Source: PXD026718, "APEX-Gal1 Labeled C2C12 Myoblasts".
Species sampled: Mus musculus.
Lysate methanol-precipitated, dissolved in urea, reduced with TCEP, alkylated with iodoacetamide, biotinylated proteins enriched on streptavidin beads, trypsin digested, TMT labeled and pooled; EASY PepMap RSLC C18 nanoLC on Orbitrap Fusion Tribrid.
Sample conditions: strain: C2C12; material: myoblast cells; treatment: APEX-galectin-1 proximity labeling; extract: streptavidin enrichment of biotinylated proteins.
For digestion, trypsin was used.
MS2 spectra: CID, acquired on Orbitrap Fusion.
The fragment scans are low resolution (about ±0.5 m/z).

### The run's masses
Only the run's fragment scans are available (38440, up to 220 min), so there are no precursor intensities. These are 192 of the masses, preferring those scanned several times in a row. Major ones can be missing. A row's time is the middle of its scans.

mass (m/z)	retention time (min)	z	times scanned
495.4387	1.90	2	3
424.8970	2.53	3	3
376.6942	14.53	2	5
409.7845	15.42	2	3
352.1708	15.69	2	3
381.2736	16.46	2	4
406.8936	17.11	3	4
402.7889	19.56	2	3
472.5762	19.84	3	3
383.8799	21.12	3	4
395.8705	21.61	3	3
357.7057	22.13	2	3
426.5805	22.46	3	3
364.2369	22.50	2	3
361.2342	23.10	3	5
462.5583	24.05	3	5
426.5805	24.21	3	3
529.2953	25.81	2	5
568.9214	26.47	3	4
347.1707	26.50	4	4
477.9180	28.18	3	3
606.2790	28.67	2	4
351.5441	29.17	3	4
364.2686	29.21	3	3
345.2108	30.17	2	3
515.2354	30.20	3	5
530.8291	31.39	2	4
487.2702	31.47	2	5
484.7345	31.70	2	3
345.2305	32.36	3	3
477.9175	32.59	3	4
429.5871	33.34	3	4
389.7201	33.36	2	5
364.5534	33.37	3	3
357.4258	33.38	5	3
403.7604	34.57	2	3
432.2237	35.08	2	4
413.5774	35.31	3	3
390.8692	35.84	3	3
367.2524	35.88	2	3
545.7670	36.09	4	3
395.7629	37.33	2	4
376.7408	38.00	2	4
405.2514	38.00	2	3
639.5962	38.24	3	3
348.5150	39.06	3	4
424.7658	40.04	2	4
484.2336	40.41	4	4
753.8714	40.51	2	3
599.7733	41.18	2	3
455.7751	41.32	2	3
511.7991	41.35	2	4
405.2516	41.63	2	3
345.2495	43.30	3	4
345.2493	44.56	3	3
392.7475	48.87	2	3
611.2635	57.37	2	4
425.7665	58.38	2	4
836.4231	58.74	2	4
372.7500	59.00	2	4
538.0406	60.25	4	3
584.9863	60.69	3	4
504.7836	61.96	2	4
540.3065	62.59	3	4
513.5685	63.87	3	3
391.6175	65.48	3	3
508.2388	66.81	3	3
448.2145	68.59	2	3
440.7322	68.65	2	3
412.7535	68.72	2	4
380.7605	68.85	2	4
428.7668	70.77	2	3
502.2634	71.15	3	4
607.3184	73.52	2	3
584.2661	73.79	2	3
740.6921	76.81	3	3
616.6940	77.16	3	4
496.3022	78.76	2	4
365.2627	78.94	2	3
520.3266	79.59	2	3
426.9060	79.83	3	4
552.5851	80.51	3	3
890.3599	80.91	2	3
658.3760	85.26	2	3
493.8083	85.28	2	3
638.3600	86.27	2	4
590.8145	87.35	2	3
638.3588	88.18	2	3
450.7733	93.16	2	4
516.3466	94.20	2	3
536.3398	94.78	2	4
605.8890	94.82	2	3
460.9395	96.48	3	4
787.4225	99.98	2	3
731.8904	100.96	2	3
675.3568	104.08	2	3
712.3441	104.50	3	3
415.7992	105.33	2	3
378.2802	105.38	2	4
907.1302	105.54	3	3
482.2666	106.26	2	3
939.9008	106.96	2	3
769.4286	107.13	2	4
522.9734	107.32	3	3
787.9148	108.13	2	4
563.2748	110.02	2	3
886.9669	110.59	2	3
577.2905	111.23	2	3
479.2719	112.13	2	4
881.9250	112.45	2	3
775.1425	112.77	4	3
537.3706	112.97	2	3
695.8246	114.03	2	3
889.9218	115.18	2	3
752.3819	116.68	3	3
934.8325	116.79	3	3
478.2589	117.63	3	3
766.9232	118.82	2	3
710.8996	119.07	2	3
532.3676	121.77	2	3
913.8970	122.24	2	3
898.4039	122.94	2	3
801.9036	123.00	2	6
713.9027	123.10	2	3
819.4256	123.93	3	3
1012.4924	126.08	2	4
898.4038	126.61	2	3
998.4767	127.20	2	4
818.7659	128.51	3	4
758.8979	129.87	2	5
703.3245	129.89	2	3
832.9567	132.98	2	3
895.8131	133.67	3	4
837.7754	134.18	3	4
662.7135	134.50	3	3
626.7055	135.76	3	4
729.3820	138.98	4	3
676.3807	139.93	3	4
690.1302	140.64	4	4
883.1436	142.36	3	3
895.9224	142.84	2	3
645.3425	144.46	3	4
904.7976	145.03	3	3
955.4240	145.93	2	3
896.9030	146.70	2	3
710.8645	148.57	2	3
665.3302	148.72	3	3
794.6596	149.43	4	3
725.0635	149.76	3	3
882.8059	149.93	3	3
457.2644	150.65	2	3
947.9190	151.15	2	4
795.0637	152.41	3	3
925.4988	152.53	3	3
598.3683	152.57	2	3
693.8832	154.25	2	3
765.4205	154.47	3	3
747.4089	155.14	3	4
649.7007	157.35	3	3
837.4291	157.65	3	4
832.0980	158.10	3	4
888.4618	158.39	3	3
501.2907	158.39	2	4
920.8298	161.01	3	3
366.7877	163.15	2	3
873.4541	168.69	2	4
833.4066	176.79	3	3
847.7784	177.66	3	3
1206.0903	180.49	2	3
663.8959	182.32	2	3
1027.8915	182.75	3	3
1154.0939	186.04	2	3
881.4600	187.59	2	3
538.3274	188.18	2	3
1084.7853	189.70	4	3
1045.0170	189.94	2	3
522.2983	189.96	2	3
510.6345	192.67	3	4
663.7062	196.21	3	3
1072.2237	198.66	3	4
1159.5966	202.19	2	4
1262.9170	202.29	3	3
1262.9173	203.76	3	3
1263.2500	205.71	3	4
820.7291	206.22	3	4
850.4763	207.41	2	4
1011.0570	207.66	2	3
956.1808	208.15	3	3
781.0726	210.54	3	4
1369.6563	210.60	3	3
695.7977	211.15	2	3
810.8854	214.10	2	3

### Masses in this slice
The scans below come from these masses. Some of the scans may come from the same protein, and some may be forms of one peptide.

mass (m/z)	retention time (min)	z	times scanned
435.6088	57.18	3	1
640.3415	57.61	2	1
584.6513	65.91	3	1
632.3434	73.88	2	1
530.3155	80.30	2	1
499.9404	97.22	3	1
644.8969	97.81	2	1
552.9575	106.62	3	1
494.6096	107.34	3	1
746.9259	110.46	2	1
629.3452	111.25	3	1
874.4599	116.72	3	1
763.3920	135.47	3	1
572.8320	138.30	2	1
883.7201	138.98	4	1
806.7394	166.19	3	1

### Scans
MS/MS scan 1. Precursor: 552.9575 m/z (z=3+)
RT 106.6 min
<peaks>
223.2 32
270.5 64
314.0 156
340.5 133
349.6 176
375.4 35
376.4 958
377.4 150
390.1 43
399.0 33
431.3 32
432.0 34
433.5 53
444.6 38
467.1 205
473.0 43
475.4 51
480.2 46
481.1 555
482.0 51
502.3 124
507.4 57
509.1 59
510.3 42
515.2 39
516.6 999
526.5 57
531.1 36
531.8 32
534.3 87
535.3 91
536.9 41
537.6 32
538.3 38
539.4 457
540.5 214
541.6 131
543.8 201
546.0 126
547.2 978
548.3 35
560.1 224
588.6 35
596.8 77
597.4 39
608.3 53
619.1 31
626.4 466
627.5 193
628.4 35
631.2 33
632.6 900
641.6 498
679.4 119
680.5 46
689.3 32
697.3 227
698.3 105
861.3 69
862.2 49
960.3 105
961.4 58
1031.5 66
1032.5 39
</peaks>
Sequence: DFGHIQYVASYK(tmt)
Assignment confidence: confident
Could also be: nothing close
Fragment annotation: 314.0: y3^2; 349.6: b6^2 or y4^2; 376.4: y1; 377.4: y1+i; 431.3: b7^2; 481.1: b8^2; 516.6: b9^2; 535.3: y7-18^2; 539.4: y2; 540.5: y2+i; 547.2: precursor-18^3; 560.1: b10^2; 608.3: y3-18; 626.4: y3; 627.5: y3+i; 641.6: b11^2; 679.4: y4-18; 680.5: y4-18+i; 697.3: y4; 861.3: b7; 862.2: b7+i; 960.3: b8; 961.4: b8+i; 1031.5: b9; 1032.5: b9+i

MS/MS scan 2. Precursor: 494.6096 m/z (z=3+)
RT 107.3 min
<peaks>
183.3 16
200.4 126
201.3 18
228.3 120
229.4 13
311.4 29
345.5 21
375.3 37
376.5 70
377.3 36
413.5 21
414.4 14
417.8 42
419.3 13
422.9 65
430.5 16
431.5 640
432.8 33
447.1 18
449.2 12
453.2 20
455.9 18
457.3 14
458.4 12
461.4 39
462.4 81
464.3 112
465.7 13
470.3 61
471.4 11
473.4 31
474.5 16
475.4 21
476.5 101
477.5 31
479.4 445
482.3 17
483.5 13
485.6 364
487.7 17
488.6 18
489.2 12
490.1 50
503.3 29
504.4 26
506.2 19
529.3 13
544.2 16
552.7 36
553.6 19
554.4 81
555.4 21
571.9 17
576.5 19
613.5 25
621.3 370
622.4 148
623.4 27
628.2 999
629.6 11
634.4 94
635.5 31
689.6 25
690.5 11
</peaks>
Sequence: NIFEK(tmt)PFMAR
Assignment confidence: fairly confident
Could also be: nothing close
Fragment annotation: 200.4: a2; 228.3: b2; 311.4: y5^2; 375.3: b3; 431.5: b5^2; 476.5: a4; 490.1: y6^2; 554.4: y7^2; 621.3: y5; 622.4: y5+i; 628.2: y8^2

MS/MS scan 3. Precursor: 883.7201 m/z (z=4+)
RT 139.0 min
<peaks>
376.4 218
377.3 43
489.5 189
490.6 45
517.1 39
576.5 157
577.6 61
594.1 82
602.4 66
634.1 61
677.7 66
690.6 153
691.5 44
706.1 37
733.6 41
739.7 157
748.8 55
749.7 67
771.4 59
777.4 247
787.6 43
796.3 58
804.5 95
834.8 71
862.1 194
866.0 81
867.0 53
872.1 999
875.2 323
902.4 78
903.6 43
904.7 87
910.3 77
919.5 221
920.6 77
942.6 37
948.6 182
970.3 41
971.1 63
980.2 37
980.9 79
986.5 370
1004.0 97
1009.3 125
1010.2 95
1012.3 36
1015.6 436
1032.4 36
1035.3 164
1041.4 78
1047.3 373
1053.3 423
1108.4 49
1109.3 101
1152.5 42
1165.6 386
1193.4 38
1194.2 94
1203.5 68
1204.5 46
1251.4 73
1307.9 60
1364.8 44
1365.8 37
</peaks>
Sequence: (tmt)-KFEFIQDESGGDK(tmt)EFLGNLDNNSLK(tmt)
Assignment confidence: leaning
Could also be: K(tmt)FEFIQDESGGDK(tmt)EFLGNLDNNSLK(tmt) [doubtful]
Fragment annotation (top candidate): 376.4: y1; 377.3: y1+i; 489.5: y2; 490.6: y2+i; 576.5: y3; 577.6: y3+i; 602.4: y9^2; 634.1: b8^2; 690.6: y4; 691.5: y4+i; 706.1: b10^2; 739.7: b15^3; 777.4: b16^3; 787.6: y5-17; 804.5: y5; 872.1: b19^3; 919.5: y6; 920.6: y6+i; 948.6: b21^3; 986.5: b22^3; 1015.6: b23^3; 1035.3: b14^2; 1165.6: b16^2; 1364.8: b20^2

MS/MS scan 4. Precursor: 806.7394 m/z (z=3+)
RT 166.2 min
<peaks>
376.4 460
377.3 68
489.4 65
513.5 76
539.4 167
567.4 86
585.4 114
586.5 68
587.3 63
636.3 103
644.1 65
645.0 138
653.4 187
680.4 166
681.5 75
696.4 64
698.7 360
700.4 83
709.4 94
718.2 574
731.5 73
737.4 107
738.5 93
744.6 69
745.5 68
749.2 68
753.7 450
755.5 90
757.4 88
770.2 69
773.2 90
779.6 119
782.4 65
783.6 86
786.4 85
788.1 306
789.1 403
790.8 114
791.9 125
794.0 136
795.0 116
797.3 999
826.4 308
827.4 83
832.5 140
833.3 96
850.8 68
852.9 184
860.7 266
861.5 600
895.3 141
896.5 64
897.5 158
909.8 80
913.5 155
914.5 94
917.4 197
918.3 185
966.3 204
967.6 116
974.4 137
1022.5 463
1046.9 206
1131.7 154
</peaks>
Sequence: ATVAEILGASAFDFQDENYK(tmt)
Assignment confidence: confident
Could also be: nothing close
Fragment annotation: 376.4: y1; 377.3: y1+i; 513.5: y6^2; 539.4: y2; 567.4: b6-18; 585.4: b6; 636.3: y3-17; 653.4: y3; 680.4: b7-18; 681.5: b7-18+i; 698.7: b7; 718.2: y9^2; 744.6: y10-18^2; 753.7: y10^2; 755.5: b8; 782.4: y4; 797.3: y11^2; 826.4: b9; 827.4: b9+i; 832.5: y12^2; 897.5: y5; 913.5: b10; 914.5: b10+i; 917.4: y14^2; 974.4: y15^2; 1022.5: b19^2; 1131.7: b12

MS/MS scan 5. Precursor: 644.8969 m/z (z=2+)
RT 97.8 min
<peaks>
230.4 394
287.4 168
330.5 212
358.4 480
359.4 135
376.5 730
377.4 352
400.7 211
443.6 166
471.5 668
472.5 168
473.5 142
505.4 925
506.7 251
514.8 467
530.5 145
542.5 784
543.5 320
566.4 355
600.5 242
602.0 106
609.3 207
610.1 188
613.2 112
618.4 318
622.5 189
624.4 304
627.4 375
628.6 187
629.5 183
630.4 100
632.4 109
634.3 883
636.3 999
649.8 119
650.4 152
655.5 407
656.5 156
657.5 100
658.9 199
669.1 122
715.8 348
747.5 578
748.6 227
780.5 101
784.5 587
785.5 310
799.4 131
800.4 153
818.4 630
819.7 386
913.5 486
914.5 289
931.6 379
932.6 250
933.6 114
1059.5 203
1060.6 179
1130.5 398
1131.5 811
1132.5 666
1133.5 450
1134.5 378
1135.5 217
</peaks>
Sequence: (tmt)-GALALEEK(tmt)
Assignment confidence: confident
Could also be: nothing close
Fragment annotation: 287.4: b1; 330.5: a2; 358.4: b2; 359.4: b2+i; 376.5: y1; 443.6: a3; 471.5: b3; 472.5: b3+i; 505.4: y2; 542.5: b4; 543.5: b4+i; 634.3: y3; 636.3: precursor-18^2; 655.5: b5; 656.5: b5+i; 747.5: y4; 748.6: y4+i; 784.5: b6; 785.5: b6+i; 818.4: y5; 913.5: b7; 914.5: b7+i; 931.6: y6; 932.6: y6+i

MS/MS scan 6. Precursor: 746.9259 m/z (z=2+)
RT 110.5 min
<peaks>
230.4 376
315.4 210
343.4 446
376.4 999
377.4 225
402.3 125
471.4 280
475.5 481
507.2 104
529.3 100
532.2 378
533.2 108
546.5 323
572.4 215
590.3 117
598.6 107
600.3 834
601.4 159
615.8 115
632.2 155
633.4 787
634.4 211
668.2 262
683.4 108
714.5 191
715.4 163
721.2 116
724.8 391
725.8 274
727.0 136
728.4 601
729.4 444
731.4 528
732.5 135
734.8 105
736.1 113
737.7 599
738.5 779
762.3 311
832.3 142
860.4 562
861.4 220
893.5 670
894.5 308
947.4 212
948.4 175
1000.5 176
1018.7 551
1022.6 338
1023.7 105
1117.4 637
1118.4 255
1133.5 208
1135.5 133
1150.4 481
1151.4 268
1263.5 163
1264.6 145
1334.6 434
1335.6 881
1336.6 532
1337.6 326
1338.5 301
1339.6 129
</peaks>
Sequence: (tmt)-LQEMESAVK(tmt)
Assignment confidence: confident
Could also be: nothing close
Fragment annotation: 315.4: a1; 343.4: b1; 376.4: y1; 377.4: y1+i; 471.4: b2; 475.5: y2; 529.3: y3-17; 546.5: y3; 572.4: a3; 600.3: b3; 601.4: b3+i; 633.4: y4; 634.4: y4+i; 714.5: b4-17; 731.4: b4; 732.5: b4+i; 737.7: precursor-18^2; 762.3: y5; 860.4: b5; 861.4: b5+i; 893.5: y6; 894.5: y6+i; 947.4: b6; 1000.5: b7-18; 1018.7: b7; 1022.6: y7; 1023.7: y7+i; 1117.4: b8; 1118.4: b8+i; 1133.5: y8-17; 1150.4: y8; 1151.4: y8+i

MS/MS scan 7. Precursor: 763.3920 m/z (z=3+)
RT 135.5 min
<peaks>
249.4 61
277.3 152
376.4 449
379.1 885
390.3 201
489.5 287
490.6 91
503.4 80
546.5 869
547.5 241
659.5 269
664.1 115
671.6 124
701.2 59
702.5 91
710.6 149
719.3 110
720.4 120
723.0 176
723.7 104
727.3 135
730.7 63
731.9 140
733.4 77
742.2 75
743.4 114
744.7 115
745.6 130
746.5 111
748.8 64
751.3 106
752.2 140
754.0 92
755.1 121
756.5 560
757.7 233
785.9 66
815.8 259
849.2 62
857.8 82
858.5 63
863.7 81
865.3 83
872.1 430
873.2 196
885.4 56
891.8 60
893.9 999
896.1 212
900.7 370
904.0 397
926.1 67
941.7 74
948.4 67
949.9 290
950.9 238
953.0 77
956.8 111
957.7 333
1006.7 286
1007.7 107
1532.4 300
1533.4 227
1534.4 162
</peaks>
Sequence: FELLGC(cam)ELHGC(cam)SEPLGLK(tmt)
Assignment confidence: confident
Could also be: nothing close
Fragment annotation: 249.4: a2; 277.3: b2; 376.4: y1; 379.1: y5^2; 390.3: b3; 489.5: y2; 490.6: y2+i; 503.4: b4; 546.5: y3; 547.5: y3+i; 659.5: y4; 664.1: y10^2; 671.6: y16^3; 702.5: b12^2 or b6-18; 720.4: b6; 756.5: y5; 815.8: b14^2; 849.2: b7; 865.3: y13^2; 872.1: b15^2; 893.9: y14^2; 900.7: b16^2; 949.9: y15^2; 1006.7: y16^2

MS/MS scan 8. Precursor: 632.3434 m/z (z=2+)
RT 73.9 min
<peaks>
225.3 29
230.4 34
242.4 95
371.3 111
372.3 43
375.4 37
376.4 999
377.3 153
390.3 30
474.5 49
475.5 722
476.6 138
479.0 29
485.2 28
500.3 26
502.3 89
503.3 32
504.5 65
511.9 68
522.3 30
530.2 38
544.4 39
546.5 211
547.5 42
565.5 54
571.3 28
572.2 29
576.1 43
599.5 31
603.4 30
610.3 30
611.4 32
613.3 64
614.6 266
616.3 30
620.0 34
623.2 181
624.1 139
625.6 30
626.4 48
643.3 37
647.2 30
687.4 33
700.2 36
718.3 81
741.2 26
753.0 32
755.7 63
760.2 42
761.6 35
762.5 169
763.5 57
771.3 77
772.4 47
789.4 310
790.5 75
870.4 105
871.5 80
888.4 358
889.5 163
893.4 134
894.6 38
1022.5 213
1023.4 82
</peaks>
Compared with scan 6, this peptide measures about 229.16 Da lighter. The peaks in common include scan 6's y1, y2, y3, y5, y6 and y7. Moved by the same mass: that scan's b2 to 242.4, b3 to 371.3, b4 to 502.3, b6 to 718.3, b7 to 789.4.
Sequence: LQEMESAVK(tmt)
Assignment confidence: confident
Could also be: nothing close
Fragment annotation: 225.3: b2-17; 242.4: b2; 371.3: b3; 376.4: y1; 377.3: y1+i; 475.5: y2; 476.6: y2+i; 485.2: b4-17; 502.3: b4; 503.3: b4+i; 546.5: y3; 547.5: y3+i; 613.3: b5-18; 623.2: precursor-18^2; 718.3: b6; 762.5: y5; 763.5: y5+i; 771.3: b7-18; 789.4: b7; 790.5: b7+i; 870.4: b8-18; 888.4: b8; 889.5: b8+i; 893.4: y6; 894.6: y6+i; 1022.5: y7; 1023.4: y7+i

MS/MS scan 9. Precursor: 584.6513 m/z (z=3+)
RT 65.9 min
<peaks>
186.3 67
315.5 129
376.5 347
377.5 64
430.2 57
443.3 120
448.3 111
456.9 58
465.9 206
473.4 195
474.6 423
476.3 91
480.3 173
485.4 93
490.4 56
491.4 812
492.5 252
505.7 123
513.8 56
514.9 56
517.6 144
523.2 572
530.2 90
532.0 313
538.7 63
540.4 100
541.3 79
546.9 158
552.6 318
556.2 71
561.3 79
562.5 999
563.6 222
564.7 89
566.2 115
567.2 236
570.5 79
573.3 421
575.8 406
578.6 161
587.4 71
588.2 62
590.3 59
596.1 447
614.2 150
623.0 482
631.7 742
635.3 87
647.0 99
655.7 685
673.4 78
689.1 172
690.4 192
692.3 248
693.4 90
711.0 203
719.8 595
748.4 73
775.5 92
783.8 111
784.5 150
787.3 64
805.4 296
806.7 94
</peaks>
Sequence: NAEQFK(tmt)DQADK(tmt)
Assignment confidence: confident
Could also be: nothing close
Fragment annotation: 186.3: b2; 376.5: y1; 377.5: y1+i; 443.3: b4; 473.4: y2-18; 474.6: b6^2; 480.3: y8^3; 491.4: y2; 492.5: y2+i; 532.0: b7^2; 546.9: y10^3; 562.5: y3; 563.6: y3+i; 590.3: b5; 596.1: b8^2; 631.7: b9^2; 655.7: y7^2; 673.4: y4-17; 689.1: b10^2; 690.4: y4; 719.8: y8^2; 805.4: y5

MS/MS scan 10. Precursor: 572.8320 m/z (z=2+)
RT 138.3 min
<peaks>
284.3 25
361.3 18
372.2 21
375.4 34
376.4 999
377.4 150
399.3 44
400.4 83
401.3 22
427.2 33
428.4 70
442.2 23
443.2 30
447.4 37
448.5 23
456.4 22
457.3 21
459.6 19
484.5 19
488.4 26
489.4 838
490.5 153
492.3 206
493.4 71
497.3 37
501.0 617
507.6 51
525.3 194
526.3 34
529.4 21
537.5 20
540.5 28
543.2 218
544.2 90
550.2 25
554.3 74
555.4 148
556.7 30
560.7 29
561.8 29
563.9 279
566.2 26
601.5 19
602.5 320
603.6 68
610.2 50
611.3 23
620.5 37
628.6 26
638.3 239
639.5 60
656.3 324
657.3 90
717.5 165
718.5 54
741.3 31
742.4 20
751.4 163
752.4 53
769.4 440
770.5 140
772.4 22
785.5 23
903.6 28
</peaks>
Sequence: SGPWDLLK(tmt)
Assignment confidence: confident
Could also be: nothing close
Fragment annotation: 376.4: y1; 377.4: y1+i; 428.4: b4; 489.4: y2; 490.5: y2+i; 501.0: y6^2; 525.3: b5-18; 526.3: b5-18+i; 543.2: b5; 544.2: b5+i; 563.9: precursor-18^2; 602.5: y3; 603.6: y3+i; 638.3: b6-18; 639.5: b6-18+i; 656.3: b6; 657.3: b6+i; 717.5: y4; 718.5: y4+i; 751.4: b7-18; 752.4: b7-18+i; 769.4: b7; 770.5: b7+i; 903.6: y5

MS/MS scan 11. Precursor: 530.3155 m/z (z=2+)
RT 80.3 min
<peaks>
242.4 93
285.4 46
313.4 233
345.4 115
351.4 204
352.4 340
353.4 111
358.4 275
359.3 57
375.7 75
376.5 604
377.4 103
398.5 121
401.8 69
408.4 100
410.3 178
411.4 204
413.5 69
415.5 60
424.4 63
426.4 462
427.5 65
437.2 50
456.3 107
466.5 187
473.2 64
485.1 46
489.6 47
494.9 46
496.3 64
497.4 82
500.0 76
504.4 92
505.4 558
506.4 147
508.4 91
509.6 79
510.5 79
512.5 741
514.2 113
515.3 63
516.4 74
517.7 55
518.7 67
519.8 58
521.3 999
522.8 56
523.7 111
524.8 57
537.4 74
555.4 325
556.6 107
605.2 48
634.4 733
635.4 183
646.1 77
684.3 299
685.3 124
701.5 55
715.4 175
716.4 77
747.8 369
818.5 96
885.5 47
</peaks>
Compared with scan 5, this peptide measures about 229.16 Da lighter. The peaks in common include scan 5's y1, y2, y3, y4 and y5. Moved by the same mass: that scan's b3 to 242.4, b4 to 313.4, b5 to 426.4, b6 to 555.4, b7 to 684.3.
Sequence: GALALEEK(tmt)
Assignment confidence: confident
Could also be: nothing close
Fragment annotation: 242.4: b3; 313.4: b4; 358.4: y1-18; 376.5: y1; 377.4: y1+i; 408.4: b5-18; 426.4: b5; 427.5: b5+i; 466.5: y6^2; 505.4: y2; 506.4: y2+i; 521.3: precursor-18^2; 537.4: b6-18; 555.4: b6; 556.6: b6+i; 634.4: y3; 635.4: y3+i; 684.3: b7; 685.3: b7+i; 747.8: y4; 818.5: y5

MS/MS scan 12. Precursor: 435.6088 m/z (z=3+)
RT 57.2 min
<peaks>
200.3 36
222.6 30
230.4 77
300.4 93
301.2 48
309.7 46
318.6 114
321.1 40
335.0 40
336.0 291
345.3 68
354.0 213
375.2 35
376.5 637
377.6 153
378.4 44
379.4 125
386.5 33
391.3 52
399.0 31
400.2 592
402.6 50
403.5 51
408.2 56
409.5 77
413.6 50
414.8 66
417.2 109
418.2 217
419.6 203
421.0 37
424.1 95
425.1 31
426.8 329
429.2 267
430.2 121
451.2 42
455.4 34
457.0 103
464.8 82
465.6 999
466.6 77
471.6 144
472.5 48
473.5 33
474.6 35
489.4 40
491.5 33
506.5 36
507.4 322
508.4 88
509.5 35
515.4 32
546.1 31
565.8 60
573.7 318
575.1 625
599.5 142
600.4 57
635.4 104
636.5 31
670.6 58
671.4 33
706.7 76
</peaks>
Sequence: K(tmt)LQAQMK(tmt)
Assignment confidence: leaning
Could also be: nothing close
Fragment annotation: 300.4: b3^2; 318.6: y3^2; 336.0: b4^2; 354.0: y4^2; 376.5: y1; 377.6: y1+i; 400.2: b5^2; 418.2: y5^2; 465.6: b6^2; 471.6: b2; 472.5: b2+i; 489.4: y2-18; 507.4: y2; 508.4: y2+i; 599.5: b3; 600.4: b3+i; 635.4: y3; 636.5: y3+i; 670.6: b4; 671.4: b4+i

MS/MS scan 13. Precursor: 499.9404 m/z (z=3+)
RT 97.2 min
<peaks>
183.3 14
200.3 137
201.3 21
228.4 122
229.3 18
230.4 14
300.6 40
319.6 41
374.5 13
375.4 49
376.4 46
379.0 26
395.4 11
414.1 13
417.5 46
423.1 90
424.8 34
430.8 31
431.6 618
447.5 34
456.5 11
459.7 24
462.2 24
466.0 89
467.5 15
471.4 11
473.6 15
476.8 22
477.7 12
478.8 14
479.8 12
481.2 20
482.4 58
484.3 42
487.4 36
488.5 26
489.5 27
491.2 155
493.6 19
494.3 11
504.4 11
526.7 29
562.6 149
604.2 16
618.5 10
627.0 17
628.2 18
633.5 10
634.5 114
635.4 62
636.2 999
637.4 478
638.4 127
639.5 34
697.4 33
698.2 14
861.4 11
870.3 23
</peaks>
Against scan 2, this peptide measures about 15.99 Da heavier. Shared peaks include that scan's b2 and b5^2. Shifted by that mass, divided by the ion's charge: scan 2's y5^2 to 319.6, y7^2 to 562.6, y8^2 to 636.2.
Sequence: NIFEK(tmt)PFM(ox)AR
Assignment confidence: fairly confident
Could also be: nothing close
Fragment annotation: 200.3: a2; 228.4: b2; 319.6: y5^2; 431.6: b5^2; 487.4: b4-17; 562.6: y7^2; 636.2: y8^2

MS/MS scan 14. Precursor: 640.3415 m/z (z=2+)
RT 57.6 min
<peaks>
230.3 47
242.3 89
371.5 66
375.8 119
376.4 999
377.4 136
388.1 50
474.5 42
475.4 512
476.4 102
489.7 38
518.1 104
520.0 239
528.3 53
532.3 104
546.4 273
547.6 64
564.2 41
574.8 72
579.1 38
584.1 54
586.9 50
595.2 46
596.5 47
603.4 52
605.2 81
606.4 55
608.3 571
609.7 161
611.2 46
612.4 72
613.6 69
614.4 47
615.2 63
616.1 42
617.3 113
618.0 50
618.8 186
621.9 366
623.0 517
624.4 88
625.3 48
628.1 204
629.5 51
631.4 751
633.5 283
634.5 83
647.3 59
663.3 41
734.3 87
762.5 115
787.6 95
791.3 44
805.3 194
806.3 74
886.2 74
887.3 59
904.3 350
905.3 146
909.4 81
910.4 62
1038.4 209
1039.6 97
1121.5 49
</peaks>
Against scan 8, this peptide measures about 16.00 Da heavier. Recurring here: that scan's b2, y1, y2, y3 and y5. Moved by the same mass: that scan's b4 to 518.1, b6 to 734.3, b7 to 805.3, b8 to 904.3, y6 to 909.4.
Sequence: LQEM(ox)ESAVK(tmt)
Assignment confidence: confident
Could also be: nothing close
Fragment annotation: 242.3: b2; 376.4: y1; 377.4: y1+i; 475.4: y2; 476.4: y2+i; 518.1: b4; 520.0: y7^2; 546.4: y3; 547.6: y3+i; 631.4: precursor-18^2; 633.5: y4; 634.5: y4+i; 647.3: b5; 734.3: b6; 762.5: y5; 805.3: b7; 806.3: b7+i; 904.3: b8; 905.3: b8+i; 909.4: y6; 1038.4: y7

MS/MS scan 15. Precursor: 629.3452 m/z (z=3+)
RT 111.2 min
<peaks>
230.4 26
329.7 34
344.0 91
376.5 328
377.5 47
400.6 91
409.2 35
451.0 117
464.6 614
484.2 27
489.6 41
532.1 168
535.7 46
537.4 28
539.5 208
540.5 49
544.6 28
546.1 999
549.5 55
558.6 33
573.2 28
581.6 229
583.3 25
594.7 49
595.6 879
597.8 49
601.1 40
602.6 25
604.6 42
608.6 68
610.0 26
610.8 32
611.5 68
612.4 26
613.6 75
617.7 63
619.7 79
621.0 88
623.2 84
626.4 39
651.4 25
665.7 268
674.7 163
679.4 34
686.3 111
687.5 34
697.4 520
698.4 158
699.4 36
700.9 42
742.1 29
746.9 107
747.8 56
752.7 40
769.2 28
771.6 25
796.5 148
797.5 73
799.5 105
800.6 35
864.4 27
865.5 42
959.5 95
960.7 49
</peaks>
Against scan 1, the neutral mass is about 229.16 Da heavier. Shared peaks include scan 1's y1, y2, y3 and y4. Moved by the same mass, divided by the ion's charge: scan 1's b7^2 to 546.1, b8^2 to 595.6, b10^2 to 674.7.
Sequence: (tmt)-DFGHIQYVASYK(tmt)
Assignment confidence: confident
Could also be: nothing close
Fragment annotation: 344.0: b4^2; 376.5: y1; 377.5: y1+i; 400.6: b5^2; 464.6: b6^2; 539.5: y2; 540.5: y2+i; 546.1: b7^2; 595.6: b8^2; 626.4: y3; 674.7: b10^2; 686.3: b4; 687.5: b4+i; 697.4: y4; 698.4: y4+i; 746.9: b11-18^2; 796.5: y5; 797.5: y5+i; 799.5: b5; 800.6: b5+i; 959.5: y6; 960.7: y6+i

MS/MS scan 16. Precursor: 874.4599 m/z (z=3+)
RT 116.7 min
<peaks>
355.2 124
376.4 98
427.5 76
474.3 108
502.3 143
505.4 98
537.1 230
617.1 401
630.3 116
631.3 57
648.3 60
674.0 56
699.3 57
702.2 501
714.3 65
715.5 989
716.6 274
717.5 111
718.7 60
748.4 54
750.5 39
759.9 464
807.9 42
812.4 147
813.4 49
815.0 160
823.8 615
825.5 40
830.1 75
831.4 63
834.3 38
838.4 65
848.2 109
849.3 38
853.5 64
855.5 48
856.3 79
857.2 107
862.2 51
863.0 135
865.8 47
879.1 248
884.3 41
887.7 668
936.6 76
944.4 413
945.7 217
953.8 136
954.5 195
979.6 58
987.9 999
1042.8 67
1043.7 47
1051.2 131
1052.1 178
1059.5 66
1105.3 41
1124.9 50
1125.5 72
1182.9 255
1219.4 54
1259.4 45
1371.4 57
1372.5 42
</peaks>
Sequence: EQDFQSLQQDGLC(cam)K(tmt)PLEK(tmt)
Assignment confidence: confident
Could also be: nothing close
Fragment annotation: 355.2: b3-18; 376.4: y1; 502.3: b4-18; 505.4: y2; 537.1: y5^2; 617.1: y6^2; 648.3: b5; 702.2: y8^2; 715.5: y4; 716.6: y4+i; 759.9: y9^2; 823.8: y10^2; 848.2: b7; 849.3: b7+i; 887.7: y11^2; 944.4: y12^2; 953.8: b14^2; 987.9: y13^2; 1182.9: y16^2; 1219.4: b10

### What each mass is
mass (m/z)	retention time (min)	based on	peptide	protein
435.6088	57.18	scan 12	K(tmt)LQAQMK(tmt) (uncertain)	Myh9 (or a close relative), if the peptide is right
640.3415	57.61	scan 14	LQEM(ox)ESAVK(tmt)	Myh9
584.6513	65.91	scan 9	NAEQFK(tmt)DQADK(tmt)	Myh9
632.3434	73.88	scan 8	LQEMESAVK(tmt)	Myh9
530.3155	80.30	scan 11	GALALEEK(tmt)	Myh9
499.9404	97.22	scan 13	NIFEK(tmt)PFM(ox)AR	Mfge8
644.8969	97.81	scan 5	(tmt)-GALALEEK(tmt)	Myh9
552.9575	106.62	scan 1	DFGHIQYVASYK(tmt)	Mfge8
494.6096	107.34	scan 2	NIFEK(tmt)PFMAR	Mfge8
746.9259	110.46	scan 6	(tmt)-LQEMESAVK(tmt)	Myh9
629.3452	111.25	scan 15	(tmt)-DFGHIQYVASYK(tmt)	Mfge8
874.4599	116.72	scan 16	EQDFQSLQQDGLC(cam)K(tmt)PLEK(tmt)	D17H6S56E-5
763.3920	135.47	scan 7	FELLGC(cam)ELHGC(cam)SEPLGLK(tmt)	Mfge8
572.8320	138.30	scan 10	SGPWDLLK(tmt)	D17H6S56E-5
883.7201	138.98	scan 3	(tmt)-KFEFIQDESGGDK(tmt)EFLGNLDNNSLK(tmt) (site uncertain)	Mfge8
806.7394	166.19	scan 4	ATVAEILGASAFDFQDENYK(tmt)	D17H6S56E-5

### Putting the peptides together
- Scans 1, 2, 3, 7, 13 and 15: 4 peptides of Lactadherin (Mfge8, P21956). These scans cover residues 246-270, 298-315, 387-398 and 432-441 of its 463 residues.
- Scans 4, 10 and 16: 3 peptides of DNA segment, Chr 17, human D6S56E 5 (D17H6S56E-5, A0ABJ3HKP8). These scans cover residues 309-316, 469-488 and 525-542 of its 621 residues.
- Scans 5, 6, 8, 9, 11 and 14: 3 peptides of Myosin-9 (Myh9, Q8VDD5). These scans cover residues 1717-1724, 1794-1802 and 1857-1867 of its 1960 residues. Scan 12 may belong here too.